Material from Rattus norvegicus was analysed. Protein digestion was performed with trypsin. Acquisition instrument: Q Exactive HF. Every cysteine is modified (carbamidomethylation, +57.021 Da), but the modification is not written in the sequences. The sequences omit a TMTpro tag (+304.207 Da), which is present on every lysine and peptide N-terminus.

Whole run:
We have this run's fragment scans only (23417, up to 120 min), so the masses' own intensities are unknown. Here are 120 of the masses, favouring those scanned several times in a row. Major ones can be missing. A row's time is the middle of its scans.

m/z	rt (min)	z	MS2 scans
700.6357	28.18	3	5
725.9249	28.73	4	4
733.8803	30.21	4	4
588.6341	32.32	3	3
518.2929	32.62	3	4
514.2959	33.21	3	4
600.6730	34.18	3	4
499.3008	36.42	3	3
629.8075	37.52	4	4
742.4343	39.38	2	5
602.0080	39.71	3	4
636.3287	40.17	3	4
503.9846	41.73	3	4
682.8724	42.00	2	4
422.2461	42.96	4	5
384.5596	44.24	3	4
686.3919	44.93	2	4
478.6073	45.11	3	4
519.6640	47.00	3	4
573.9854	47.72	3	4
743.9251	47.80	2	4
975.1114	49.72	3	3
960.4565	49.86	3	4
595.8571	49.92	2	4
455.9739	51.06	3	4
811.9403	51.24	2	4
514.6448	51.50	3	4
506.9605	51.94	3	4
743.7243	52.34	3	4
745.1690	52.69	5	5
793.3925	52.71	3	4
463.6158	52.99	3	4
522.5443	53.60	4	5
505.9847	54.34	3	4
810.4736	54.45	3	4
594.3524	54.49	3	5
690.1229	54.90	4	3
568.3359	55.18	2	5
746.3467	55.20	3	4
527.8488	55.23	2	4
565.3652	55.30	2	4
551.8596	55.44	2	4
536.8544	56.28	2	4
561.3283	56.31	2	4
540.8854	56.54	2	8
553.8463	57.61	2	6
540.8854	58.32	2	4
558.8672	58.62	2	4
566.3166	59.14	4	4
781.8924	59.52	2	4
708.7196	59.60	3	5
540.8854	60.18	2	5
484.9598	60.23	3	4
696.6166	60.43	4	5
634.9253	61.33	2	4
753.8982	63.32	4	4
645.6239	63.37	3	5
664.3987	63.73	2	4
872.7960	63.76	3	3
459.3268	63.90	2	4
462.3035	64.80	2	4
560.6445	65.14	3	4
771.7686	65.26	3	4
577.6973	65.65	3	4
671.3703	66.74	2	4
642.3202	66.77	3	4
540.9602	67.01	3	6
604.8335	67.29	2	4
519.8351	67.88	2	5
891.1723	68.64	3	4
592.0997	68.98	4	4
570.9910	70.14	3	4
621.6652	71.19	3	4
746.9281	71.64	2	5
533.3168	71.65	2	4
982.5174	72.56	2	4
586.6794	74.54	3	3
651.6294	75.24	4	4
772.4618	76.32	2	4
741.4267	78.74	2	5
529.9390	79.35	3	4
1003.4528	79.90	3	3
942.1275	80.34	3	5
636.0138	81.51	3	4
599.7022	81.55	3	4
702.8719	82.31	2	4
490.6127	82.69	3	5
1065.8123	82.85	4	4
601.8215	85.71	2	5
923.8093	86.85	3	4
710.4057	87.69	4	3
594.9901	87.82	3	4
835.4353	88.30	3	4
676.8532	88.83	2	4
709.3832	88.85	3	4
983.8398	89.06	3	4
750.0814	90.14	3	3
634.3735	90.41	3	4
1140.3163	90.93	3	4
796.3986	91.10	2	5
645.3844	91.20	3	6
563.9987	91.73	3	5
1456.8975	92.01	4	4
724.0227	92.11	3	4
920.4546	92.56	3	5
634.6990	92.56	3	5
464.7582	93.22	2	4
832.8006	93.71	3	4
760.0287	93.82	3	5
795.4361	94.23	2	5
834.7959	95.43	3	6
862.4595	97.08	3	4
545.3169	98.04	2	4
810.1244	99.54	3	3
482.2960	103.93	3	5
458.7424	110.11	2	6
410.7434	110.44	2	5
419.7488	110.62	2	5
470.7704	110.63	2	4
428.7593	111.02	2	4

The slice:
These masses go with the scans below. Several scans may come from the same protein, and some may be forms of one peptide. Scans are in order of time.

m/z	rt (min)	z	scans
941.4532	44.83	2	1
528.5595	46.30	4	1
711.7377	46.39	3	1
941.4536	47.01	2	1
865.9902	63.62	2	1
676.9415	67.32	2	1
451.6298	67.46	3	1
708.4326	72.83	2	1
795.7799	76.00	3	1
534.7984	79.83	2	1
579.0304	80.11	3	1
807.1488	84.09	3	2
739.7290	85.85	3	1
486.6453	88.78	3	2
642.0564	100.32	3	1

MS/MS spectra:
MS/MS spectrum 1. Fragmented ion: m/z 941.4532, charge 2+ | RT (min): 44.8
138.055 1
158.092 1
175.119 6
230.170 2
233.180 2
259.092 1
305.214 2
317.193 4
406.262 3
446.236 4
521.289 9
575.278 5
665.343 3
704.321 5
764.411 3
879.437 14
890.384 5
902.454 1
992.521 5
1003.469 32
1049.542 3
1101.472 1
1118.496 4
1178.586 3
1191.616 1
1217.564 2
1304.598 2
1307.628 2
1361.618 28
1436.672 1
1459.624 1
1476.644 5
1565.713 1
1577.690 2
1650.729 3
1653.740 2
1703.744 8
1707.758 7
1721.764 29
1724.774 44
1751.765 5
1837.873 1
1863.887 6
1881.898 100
Peak assignments: 175.119 (y1), 317.193 (y3), 446.236 (y4), 575.278 (y5), 704.321 (y6), 890.384 (y8), 1003.469 (y9), 1118.496 (y10), 1217.564 (y11), 1304.598 (y12), 1361.618 (y13), 1476.644 (y14), 406.262 (b1), 521.289 (b2), 665.343 (b4), 764.411 (b5), 879.437 (b6), 992.521 (b7), 1049.542 (b8), 1178.586 (b9), 1307.628 (b10), 1436.672 (b11), 1565.713 (b12), 158.092 (y1-NH3), 1101.472 (y10-NH3), 1459.624 (y14-NH3), 1881.898 (precursor), 259.092 (int EE), 305.214 (cleaved tag)
Assignment: TN(+0.98)GSVDLGEEEEAAR
Reliability: confident, 99%

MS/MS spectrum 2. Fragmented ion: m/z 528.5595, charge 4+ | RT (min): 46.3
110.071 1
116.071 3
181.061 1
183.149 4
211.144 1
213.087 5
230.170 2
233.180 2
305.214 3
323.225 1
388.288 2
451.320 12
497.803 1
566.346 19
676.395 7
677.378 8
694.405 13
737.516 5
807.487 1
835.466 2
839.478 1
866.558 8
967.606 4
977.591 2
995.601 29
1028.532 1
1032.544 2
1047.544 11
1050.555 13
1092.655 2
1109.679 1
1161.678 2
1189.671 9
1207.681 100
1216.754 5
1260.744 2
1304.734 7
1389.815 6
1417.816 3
Peak assignments: 451.320 (y1), 566.346 (y2), 694.405 (y3), 807.487 (y4), 737.516 (b1), 866.558 (b2), 995.601 (b3), 1092.655 (b4), 1207.681 (b5), 1304.734 (b6), 1417.816 (b7), 676.395 (y3-H2O), 677.378 (y3-NH3), 977.591 (b3-H2O), 1189.671 (b5-H2O), 967.606 (a3), 1389.815 (a7), 183.149 (int PL-CO), 211.144 (int PL), 213.087 (int PD), 305.214 (cleaved tag)
Assignment: KEEPDPLQDK
Reliability: confident, 99%

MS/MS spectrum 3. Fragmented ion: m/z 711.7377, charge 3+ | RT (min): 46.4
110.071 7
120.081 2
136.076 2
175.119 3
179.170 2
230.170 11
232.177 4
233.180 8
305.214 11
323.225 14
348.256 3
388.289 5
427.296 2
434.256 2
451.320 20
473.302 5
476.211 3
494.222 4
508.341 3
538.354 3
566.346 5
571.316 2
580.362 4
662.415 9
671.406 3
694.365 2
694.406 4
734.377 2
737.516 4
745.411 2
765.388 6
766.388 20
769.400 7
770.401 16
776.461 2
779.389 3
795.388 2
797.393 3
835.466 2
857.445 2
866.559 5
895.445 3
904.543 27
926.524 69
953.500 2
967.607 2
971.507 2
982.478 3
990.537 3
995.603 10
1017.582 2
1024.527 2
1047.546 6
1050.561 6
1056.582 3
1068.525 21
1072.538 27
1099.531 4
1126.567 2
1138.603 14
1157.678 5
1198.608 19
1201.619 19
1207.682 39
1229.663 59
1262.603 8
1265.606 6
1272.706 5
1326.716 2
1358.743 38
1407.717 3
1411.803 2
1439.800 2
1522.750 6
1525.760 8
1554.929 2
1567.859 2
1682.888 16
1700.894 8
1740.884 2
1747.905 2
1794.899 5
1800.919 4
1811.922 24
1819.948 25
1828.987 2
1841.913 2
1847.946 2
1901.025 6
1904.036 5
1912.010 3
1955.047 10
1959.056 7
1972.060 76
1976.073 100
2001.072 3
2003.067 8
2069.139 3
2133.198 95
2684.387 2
Against scan 2, the neutral mass is about 21.98 Da heavier. Shared peaks include scan 2's b1, b2, b3, y1, y2 and y3. Moved by the same mass: scan 2's b5 to 1229.663, b6 to 1326.716, b7 to 1439.800.
Peak assignments: 451.320 (y1), 566.346 (y2), 694.406 (y3), 904.543 (y5), 1138.603 (y7), 737.516 (b1), 866.559 (b2), 995.603 (b3), 1229.663 (b5), 1326.716 (b6), 1439.800 (b7), 1567.859 (b8), 1682.888 (b9), 1024.527 (y6-NH3), 967.607 (a3), 1411.803 (a7), 2133.198 (precursor), 305.214 (cleaved tag)
Assignment: KEEPDPLQDK, carrying a sodium ion in place of a proton (+21.982 Da) at an undetermined site
Reliability: probable, 90%

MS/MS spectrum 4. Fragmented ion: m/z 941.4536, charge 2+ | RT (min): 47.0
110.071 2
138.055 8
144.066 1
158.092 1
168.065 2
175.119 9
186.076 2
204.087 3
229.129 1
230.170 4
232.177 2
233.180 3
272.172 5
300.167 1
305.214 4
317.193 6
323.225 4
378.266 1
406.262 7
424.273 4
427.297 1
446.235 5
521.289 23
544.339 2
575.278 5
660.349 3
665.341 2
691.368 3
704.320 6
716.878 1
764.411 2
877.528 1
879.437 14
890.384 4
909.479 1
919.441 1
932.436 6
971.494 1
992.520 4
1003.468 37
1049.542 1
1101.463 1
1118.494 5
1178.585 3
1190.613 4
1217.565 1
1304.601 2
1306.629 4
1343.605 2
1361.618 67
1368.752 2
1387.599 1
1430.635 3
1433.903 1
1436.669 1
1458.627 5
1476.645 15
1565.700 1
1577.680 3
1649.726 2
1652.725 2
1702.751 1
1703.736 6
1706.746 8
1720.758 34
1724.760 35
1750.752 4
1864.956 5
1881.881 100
The same precursor as scan 1, but 2 min later. Shared peaks include that scan's y6, y8, y9, y10, y11, y12, y13 and y14.
Peak assignments: 175.119 (y1), 317.193 (y3), 446.235 (y4), 575.278 (y5), 704.320 (y6), 890.384 (y8), 1003.468 (y9), 1118.494 (y10), 1217.565 (y11), 1304.601 (y12), 1361.618 (y13), 1476.645 (y14), 406.262 (b1), 521.289 (b2), 665.341 (b4), 764.411 (b5), 879.437 (b6), 992.520 (b7), 1049.542 (b8), 1178.585 (b9), 1436.669 (b11), 1565.700 (b12), 158.092 (y1-NH3), 229.129 (y2-NH3), 300.167 (y3-NH3), 1101.463 (y10-NH3), 1343.605 (y13-H2O), 1458.627 (y14-H2O), 378.266 (a1), 305.214 (cleaved tag)
Assignment: TN(+0.98)GSVDLGEEEEAAR
Reliability: confident, 99%

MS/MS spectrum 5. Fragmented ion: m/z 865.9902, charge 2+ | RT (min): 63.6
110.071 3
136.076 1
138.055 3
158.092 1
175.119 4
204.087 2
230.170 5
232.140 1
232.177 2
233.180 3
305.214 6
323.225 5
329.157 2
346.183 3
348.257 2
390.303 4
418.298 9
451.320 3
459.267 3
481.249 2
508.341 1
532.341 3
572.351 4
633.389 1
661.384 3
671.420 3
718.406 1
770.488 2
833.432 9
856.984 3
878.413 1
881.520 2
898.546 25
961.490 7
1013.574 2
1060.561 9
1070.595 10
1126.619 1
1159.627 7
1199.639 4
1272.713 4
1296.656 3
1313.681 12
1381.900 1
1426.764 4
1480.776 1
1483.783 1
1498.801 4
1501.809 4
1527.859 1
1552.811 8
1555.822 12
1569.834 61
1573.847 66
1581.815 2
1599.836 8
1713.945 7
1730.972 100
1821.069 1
Peak assignments: 175.119 (y1), 232.140 (y2), 346.183 (y3), 459.267 (y4), 572.351 (y5), 671.420 (y6), 770.488 (y7), 898.546 (y8), 1013.574 (y9), 1070.595 (y10), 1199.639 (y11), 1313.681 (y12), 418.298 (b1), 532.341 (b2), 661.384 (b3), 718.406 (b4), 833.432 (b5), 961.490 (b6), 1060.561 (b7), 1159.627 (b8), 1272.713 (b9), 158.092 (y1-NH3), 329.157 (y3-NH3), 881.520 (y8-NH3), 1296.656 (y12-NH3), 390.303 (a1), 633.389 (a3), 856.984 (precursor-H2O++), 1730.972 (precursor), 305.214 (cleaved tag)
Assignment: LNEGDQVVLINGR
Reliability: confident, 99%

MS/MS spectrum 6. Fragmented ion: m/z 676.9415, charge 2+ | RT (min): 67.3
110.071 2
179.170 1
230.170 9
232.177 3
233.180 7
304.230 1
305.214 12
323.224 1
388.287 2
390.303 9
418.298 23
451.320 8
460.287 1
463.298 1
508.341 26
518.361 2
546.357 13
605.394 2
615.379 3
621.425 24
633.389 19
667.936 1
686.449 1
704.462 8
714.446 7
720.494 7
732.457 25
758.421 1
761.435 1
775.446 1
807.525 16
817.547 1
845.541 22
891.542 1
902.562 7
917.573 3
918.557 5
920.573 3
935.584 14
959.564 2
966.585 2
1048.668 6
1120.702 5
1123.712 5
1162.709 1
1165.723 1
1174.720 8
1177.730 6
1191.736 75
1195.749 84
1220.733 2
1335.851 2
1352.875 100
Peak assignments: 451.320 (y1), 508.341 (y2), 621.425 (y3), 720.494 (y4), 807.525 (y5), 935.584 (y6), 418.298 (b1), 546.357 (b2), 633.389 (b3), 732.457 (b4), 845.541 (b5), 902.562 (b6), 917.573 (y6-H2O), 918.557 (y6-NH3), 615.379 (b3-H2O), 714.446 (b4-H2O), 390.303 (a1), 518.361 (a2), 605.394 (a3), 704.462 (a4), 817.547 (a5), 667.936 (precursor-H2O++), 1352.875 (precursor), 305.214 (cleaved tag)
Assignment: LQSVLGK
Reliability: confident, 99%

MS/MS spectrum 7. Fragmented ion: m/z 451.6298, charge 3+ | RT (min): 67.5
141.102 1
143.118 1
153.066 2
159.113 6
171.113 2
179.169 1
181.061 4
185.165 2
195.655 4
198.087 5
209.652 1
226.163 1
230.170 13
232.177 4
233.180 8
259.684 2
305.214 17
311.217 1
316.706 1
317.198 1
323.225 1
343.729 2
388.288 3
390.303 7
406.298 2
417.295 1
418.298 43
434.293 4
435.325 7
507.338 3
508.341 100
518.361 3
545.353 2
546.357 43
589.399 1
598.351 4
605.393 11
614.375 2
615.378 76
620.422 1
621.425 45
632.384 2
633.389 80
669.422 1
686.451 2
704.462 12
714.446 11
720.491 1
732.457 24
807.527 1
Same neutral mass as scan 6, at another charge and at about the same time. Recurring here: that scan's b1, b2, b3, b4, y2, y3, y4 and y5.
Peak assignments: 226.163 (y1++), 508.341 (y2), 621.425 (y3), 311.217 (y3++), 720.491 (y4), 807.527 (y5), 418.298 (b1), 546.357 (b2), 633.389 (b3), 732.457 (b4), 434.293 (y1-NH3), 615.378 (b3-H2O), 714.446 (b4-H2O), 390.303 (a1), 518.361 (a2), 605.393 (a3), 704.462 (a4), 143.118 (int LG-CO), 171.113 (int LG), 305.214 (cleaved tag)
Assignment: LQSVLGK
Reliability: confident, 99%

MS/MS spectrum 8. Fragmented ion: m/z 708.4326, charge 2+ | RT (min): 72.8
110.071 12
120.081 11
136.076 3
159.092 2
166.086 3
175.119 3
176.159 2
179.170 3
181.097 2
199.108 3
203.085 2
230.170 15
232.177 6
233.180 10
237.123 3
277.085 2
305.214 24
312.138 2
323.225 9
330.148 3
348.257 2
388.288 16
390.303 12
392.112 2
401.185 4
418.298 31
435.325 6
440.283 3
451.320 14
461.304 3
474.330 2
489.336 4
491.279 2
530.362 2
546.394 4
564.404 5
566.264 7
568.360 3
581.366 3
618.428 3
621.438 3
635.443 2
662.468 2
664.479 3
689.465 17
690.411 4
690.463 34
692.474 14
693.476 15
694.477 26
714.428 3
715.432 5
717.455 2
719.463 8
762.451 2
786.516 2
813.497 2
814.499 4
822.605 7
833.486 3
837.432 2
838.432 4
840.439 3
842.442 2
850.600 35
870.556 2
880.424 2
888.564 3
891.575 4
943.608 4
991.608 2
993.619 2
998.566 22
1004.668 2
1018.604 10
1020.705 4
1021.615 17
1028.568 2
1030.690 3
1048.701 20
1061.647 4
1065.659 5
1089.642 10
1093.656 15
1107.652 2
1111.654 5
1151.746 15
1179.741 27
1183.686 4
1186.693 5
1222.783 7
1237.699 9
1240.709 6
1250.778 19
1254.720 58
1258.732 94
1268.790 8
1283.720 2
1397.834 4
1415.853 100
Peak assignments: 166.086 (y1), 237.123 (y2), 566.264 (y5), 998.566 (y6), 418.298 (b1), 850.600 (b2), 1048.701 (b4), 1179.741 (b5), 1250.778 (b6), 491.279 (y6-NH3++), 1030.690 (b4-H2O), 581.366 (b5-H2O++), 390.303 (a1), 822.605 (a2), 1020.705 (a4), 1151.746 (a5), 1222.783 (a6), 1415.853 (precursor), 312.138 (int PTM-H2O), 330.148 (int PTM), 401.185 (int PTMA), 762.451 (int KPTM), 120.081 (Imm-F), 305.214 (cleaved tag)
Assignment: LKPTMAF
Reliability: probable, 90%

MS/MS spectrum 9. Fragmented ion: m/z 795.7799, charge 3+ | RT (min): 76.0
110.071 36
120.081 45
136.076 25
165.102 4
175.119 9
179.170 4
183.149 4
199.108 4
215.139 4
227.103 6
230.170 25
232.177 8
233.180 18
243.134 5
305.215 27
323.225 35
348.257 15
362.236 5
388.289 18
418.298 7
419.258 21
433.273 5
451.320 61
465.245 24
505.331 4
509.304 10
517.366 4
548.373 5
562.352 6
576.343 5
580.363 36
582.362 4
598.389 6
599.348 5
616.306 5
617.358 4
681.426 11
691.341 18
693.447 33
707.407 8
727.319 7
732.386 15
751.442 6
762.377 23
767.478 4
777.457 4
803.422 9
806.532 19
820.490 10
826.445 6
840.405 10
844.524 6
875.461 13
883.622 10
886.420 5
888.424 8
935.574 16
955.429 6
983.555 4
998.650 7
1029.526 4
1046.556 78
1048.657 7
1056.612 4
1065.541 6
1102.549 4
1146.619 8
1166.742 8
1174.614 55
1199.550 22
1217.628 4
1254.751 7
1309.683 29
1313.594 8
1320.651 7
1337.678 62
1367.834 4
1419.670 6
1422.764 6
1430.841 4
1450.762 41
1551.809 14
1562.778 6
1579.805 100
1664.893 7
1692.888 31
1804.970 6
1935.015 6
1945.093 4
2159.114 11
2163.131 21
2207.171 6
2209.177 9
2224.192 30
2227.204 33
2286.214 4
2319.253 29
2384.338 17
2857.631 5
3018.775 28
Peak assignments: 451.320 (y1), 580.363 (y2), 693.447 (y3), 806.532 (y4), 935.574 (y5), 1048.657 (y6), 576.343 (b2), 1046.556 (b6), 1174.614 (b7), 1337.678 (b8), 1450.762 (b9), 1579.805 (b10), 1692.888 (b11), 1935.015 (b13), 562.352 (y2-H2O), 1664.893 (y11-NH3), 1029.526 (b6-NH3), 1320.651 (b8-NH3), 1562.778 (b10-NH3), 1146.619 (a7), 1309.683 (a8), 1422.764 (a9), 1551.809 (a10), 215.139 (int LE-CO), 243.134 (int LE), 136.076 (Imm-Y), 305.215 (cleaved tag)
Assignment: RDQLNDQYLELLEK
Reliability: confident, 99%

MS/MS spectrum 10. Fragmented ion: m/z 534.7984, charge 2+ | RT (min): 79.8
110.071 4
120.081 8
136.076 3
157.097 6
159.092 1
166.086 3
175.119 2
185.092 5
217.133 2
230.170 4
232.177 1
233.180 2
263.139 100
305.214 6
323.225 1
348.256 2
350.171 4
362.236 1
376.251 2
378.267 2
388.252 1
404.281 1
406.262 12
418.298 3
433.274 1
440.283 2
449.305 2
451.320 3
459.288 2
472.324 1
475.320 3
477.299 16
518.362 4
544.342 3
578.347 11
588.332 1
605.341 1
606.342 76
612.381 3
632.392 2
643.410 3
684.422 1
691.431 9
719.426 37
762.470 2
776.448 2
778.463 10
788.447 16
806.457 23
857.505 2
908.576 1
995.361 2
Peak assignments: 166.086 (y1), 263.139 (y2), 350.171 (y3), 406.262 (b1), 477.299 (b2), 606.342 (b3), 719.426 (b4), 806.457 (b5), 459.288 (b2-H2O), 588.332 (b3-H2O), 788.447 (b5-H2O), 378.267 (a1), 449.305 (a2), 578.347 (a3), 691.431 (a4), 778.463 (a5), 157.097 (int SP-CO), 185.092 (int SP), 120.081 (Imm-F), 305.214 (cleaved tag)
Assignment: TAELSPF
Reliability: confident, 99%

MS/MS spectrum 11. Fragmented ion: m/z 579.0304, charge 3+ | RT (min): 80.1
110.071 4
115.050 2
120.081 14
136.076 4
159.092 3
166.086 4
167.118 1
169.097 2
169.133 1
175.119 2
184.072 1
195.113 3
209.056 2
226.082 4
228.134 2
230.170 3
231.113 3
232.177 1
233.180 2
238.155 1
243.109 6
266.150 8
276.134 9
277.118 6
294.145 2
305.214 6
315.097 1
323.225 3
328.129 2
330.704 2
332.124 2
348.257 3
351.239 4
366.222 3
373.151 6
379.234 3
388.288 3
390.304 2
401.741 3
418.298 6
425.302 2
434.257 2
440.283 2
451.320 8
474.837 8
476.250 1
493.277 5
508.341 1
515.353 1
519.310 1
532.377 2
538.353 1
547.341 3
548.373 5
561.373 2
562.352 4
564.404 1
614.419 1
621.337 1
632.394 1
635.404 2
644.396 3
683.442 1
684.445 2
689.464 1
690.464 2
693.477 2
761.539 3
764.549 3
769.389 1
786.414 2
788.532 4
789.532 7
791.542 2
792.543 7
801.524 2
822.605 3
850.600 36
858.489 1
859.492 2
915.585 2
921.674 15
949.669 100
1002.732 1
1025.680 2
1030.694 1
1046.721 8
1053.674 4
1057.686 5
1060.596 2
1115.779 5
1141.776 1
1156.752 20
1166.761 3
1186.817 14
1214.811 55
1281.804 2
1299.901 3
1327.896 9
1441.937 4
Peak assignments: 166.086 (y1), 294.145 (y2), 786.414 (y7), 418.298 (b1), 850.600 (b2), 949.669 (b3), 1046.721 (b4), 1214.811 (b6), 1327.896 (b7), 1441.937 (b8), 276.134 (y2-H2O), 277.118 (y2-NH3), 769.389 (y7-NH3), 515.353 (b4-NH3++), 390.304 (a1), 822.605 (a2), 921.674 (a3), 1186.817 (a6), 1299.901 (a7), 167.118 (int PP-CO), 169.097 (int PA), 195.113 (int PP), 228.134 (int IN), 243.109 (int NQ), 266.150 (int PPA), 379.234 (int PPAI), 493.277 (int PPAIN), 532.377 (int KV), 621.337 (int PPAINQ), 120.081 (Imm-F), 305.214 (cleaved tag)
Assignment: LKVPPAINQF
Reliability: confident, 99%

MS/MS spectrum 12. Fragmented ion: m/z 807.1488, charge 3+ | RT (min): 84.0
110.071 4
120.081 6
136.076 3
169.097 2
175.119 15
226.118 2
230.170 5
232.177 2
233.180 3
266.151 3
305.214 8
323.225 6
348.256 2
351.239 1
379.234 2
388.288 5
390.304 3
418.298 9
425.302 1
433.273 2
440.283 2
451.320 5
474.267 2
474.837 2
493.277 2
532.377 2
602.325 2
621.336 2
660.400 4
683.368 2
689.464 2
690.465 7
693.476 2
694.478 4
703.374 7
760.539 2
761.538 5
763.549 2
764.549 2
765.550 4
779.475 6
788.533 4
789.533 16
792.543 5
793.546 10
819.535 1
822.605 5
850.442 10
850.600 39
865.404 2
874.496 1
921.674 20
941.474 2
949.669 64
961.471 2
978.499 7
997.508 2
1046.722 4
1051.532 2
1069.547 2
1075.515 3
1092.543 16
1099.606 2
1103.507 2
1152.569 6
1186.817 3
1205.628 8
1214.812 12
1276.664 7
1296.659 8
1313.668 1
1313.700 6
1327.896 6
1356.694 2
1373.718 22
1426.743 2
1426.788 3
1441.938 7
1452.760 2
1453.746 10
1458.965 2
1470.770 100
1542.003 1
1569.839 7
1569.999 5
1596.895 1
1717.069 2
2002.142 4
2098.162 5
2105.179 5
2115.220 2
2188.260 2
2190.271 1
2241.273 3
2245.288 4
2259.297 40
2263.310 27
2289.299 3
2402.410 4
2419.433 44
Compared with scan 11, the neutral mass is about 684.36 Da heavier. Shared peaks include scan 11's b1, b2, b3, b4, b6, b7 and b8. Shifted by that mass: that scan's y1 to 850.442 (y7 here), y2 to 978.499 (y8 here), y7 to 1470.770 (y13 here).
Peak assignments: 175.119 (y1), 474.267 (y4), 602.325 (y5), 703.374 (y6), 850.442 (y7), 978.499 (y8), 1092.543 (y9), 1205.628 (y10), 1276.664 (y11), 1373.718 (y12), 1470.770 (y13), 1569.839 (y14), 2002.142 (y15), 418.298 (b1), 850.600 (b2), 949.669 (b3), 1046.722 (b4), 1214.812 (b6), 1327.896 (b7), 1441.938 (b8), 1569.999 (b9), 1717.069 (b10), 961.471 (y8-NH3), 1075.515 (y9-NH3), 1356.694 (y12-NH3), 1452.760 (y13-H2O), 1453.746 (y13-NH3), 390.304 (a1), 822.605 (a2), 921.674 (a3), 1186.817 (a6), 1542.003 (a9), 2419.433 (precursor), 169.097 (int PA), 266.151 (int PPA), 379.234 (int PPAI), 493.277 (int PPAIN), 532.377 (int KV), 621.336 (int PPAINQ), 120.081 (Imm-F), 305.214 (cleaved tag)
Assignment: LKVPPAINQFTQALDR
Reliability: confident, 99%

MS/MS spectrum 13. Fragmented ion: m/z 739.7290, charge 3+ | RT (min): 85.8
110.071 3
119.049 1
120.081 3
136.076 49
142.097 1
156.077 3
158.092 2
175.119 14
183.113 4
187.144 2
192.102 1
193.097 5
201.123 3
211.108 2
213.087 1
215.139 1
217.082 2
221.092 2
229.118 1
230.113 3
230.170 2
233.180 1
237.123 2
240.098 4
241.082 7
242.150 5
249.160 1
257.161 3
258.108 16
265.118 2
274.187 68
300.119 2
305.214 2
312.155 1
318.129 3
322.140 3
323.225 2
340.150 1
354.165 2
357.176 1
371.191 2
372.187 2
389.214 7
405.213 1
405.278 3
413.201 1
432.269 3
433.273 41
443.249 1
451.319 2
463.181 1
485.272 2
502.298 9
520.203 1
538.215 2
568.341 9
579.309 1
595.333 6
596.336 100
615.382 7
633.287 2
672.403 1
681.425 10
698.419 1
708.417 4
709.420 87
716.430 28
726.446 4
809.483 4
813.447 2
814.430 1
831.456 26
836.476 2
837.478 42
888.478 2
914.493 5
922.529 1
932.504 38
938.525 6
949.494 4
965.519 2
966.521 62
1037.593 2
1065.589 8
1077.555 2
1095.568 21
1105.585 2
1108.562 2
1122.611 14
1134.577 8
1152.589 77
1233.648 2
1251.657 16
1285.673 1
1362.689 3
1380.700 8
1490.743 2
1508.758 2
Peak assignments: 175.119 (y1), 274.187 (y2), 389.214 (y3), 502.298 (y4), 615.382 (y5), 716.430 (y6), 831.456 (y7), 932.504 (y8), 1095.568 (y9), 1152.589 (y10), 1251.657 (y11), 1380.700 (y12), 1508.758 (y13), 433.273 (b1), 596.336 (b2), 709.420 (b3), 837.478 (b4), 966.521 (b5), 1065.589 (b6), 1122.611 (b7), 1285.673 (b8), 158.092 (y1-NH3), 257.161 (y2-NH3), 372.187 (y3-NH3), 485.272 (y4-NH3), 698.419 (y6-H2O), 813.447 (y7-H2O), 814.430 (y7-NH3), 914.493 (y8-H2O), 1077.555 (y9-H2O), 1134.577 (y10-H2O), 1233.648 (y11-H2O), 1362.689 (y12-H2O), 1490.743 (y13-H2O), 579.309 (b2-NH3), 949.494 (b5-NH3), 1105.585 (b7-NH3), 405.278 (a1), 568.341 (a2), 681.425 (a3), 809.483 (a4), 938.525 (a5), 1037.593 (a6), 187.144 (int TI-CO), 193.097 (int GY-CO), 201.123 (int EV-CO), 211.108 (int EV-H2O), 215.139 (int TI), 217.082 (int TD), 221.092 (int GY), 229.118 (int EV), 230.113 (int QE-CO), 237.123 (int YT-CO), 240.098 (int QE-H2O), 242.150 (int LQ), 258.108 (int QE), 265.118 (int YT), 300.119 (int TDT-H2O), 318.129 (int TDT), 322.140 (int GYT), 357.176 (int QEV), 371.191 (int LQE), 405.213 (int YLQ), 443.249 (int DTIL), 136.076 (Imm-Y), 305.214 (cleaved tag)
Assignment: QYLQEVGYTDTILDVR
Reliability: confident, 99%

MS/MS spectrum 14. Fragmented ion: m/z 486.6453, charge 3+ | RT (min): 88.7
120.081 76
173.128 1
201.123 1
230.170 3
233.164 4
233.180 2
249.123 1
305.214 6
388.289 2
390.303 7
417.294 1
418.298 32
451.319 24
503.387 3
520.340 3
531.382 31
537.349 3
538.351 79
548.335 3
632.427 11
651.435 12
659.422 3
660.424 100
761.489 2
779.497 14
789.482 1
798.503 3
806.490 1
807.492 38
Peak assignments: 451.319 (y1), 538.351 (y2), 651.435 (y3), 798.503 (y4), 418.298 (b1), 531.382 (b2), 660.424 (b3), 807.492 (b4), 520.340 (y2-H2O), 789.482 (b4-H2O), 390.303 (a1), 503.387 (a2), 632.427 (a3), 779.497 (a4), 173.128 (int LS-CO), 201.123 (int LS), 120.081 (Imm-F), 305.214 (cleaved tag)
Assignment: LIEFLSK
Reliability: likely, 70%
Competing matches: ILEFLSK - unlikely, 30%
These differ only by I and L, which have the same mass.

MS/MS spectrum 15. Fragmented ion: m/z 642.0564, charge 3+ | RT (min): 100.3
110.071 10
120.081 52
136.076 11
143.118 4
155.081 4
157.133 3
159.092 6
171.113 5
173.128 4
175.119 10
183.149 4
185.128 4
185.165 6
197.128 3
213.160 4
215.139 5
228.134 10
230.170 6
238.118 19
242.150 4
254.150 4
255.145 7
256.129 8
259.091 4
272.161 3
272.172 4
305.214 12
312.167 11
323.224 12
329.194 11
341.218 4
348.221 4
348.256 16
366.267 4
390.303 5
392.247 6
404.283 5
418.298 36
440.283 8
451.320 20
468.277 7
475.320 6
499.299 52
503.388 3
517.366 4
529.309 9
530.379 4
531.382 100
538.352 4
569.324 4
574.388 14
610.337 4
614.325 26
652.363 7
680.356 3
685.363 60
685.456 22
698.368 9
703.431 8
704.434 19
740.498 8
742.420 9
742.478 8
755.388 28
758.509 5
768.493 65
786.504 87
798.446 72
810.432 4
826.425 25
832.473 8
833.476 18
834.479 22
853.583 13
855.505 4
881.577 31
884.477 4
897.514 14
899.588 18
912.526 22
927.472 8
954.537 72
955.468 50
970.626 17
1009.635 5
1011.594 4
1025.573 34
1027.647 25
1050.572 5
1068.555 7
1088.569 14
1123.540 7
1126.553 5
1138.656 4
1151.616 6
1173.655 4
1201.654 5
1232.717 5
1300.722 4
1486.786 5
Peak assignments: 175.119 (y1), 272.172 (y2), 329.194 (y3), 499.299 (y5), 614.325 (y6), 685.363 (y7), 798.446 (y8), 897.514 (y9), 954.537 (y10), 1025.573 (y11), 1138.656 (y12), 418.298 (b1), 531.382 (b2), 685.456 (b4), 786.504 (b5), 899.588 (b6), 970.626 (b7), 1027.647 (b8), 255.145 (y2-NH3), 312.167 (y3-NH3), 768.493 (b5-H2O), 881.577 (b6-H2O), 1009.635 (b8-H2O), 390.303 (a1), 503.388 (a2), 758.509 (a5), 143.118 (int GL-CO), 155.081 (int PG), 157.133 (int LA-CO), 171.113 (int GL), 185.128 (int LA), 185.165 (int VL-CO), 197.128 (int TL-H2O), 213.160 (int VL), 215.139 (int TL), 228.134 (int AGV), 238.118 (int PGT-H2O), 242.150 (int LAG), 254.150 (int GTL-H2O), 256.129 (int PGT), 272.161 (int GTL), 341.218 (int LAGV), 305.214 (cleaved tag)
Assignment: LLPGTLAGVLADGLGPR
Reliability: confident, 99%

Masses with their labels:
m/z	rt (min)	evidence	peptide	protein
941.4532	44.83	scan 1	TN(+0.98)GSVDLGEEEEAAR	Mpp1
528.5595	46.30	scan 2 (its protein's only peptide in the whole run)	KEEPDPLQDK	Fam210a (rests on one peptide)
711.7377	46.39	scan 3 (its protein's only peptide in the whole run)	KEEPDPLQDK and a sodium ion in place of a proton (+21.982 Da), position not fixed by the fragments	Fam210a (rests on one peptide)
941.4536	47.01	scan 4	TN(+0.98)GSVDLGEEEEAAR	Mpp1
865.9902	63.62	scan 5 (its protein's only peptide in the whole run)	LNEGDQVVLINGR	Ptpn4 (rests on one peptide)
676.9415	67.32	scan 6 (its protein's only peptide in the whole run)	LQSVLGK	Dctn2 (rests on one peptide)
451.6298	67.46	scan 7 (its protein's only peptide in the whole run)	LQSVLGK	Dctn2 (rests on one peptide)
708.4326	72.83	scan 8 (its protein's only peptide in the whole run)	LKPTMAF	Hsdl2 (rests on one peptide)
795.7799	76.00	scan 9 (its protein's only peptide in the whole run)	RDQLNDQYLELLEK	Ccdc93 (rests on one peptide)
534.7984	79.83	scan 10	TAELSPF	Mpp1
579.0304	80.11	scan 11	LKVPPAINQF	Rpl7a
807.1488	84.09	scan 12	LKVPPAINQFTQALDR	Rpl7a
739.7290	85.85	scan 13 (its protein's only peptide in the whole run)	QYLQEVGYTDTILDVR	Strn3 (rests on one peptide)
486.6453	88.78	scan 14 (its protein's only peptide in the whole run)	LIEFLSK (I or L uncertain)	Cab39 (rests on one peptide)
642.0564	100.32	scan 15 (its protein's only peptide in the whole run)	LLPGTLAGVLADGLGPR	Mfsd3 (rests on one peptide)

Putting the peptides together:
- Scans 1, 4 and 10: 2 peptides of 55 kDa erythrocyte membrane protein (Mpp1, Q6F6B2). These scans cover residues 54-68 and 391-397 of its 467 residues.
- Scans 11 and 12: 2 peptides of Large ribosomal subunit protein eL8 (Rpl7a, P62425). These scans cover residues 74-89 of its 266 residues.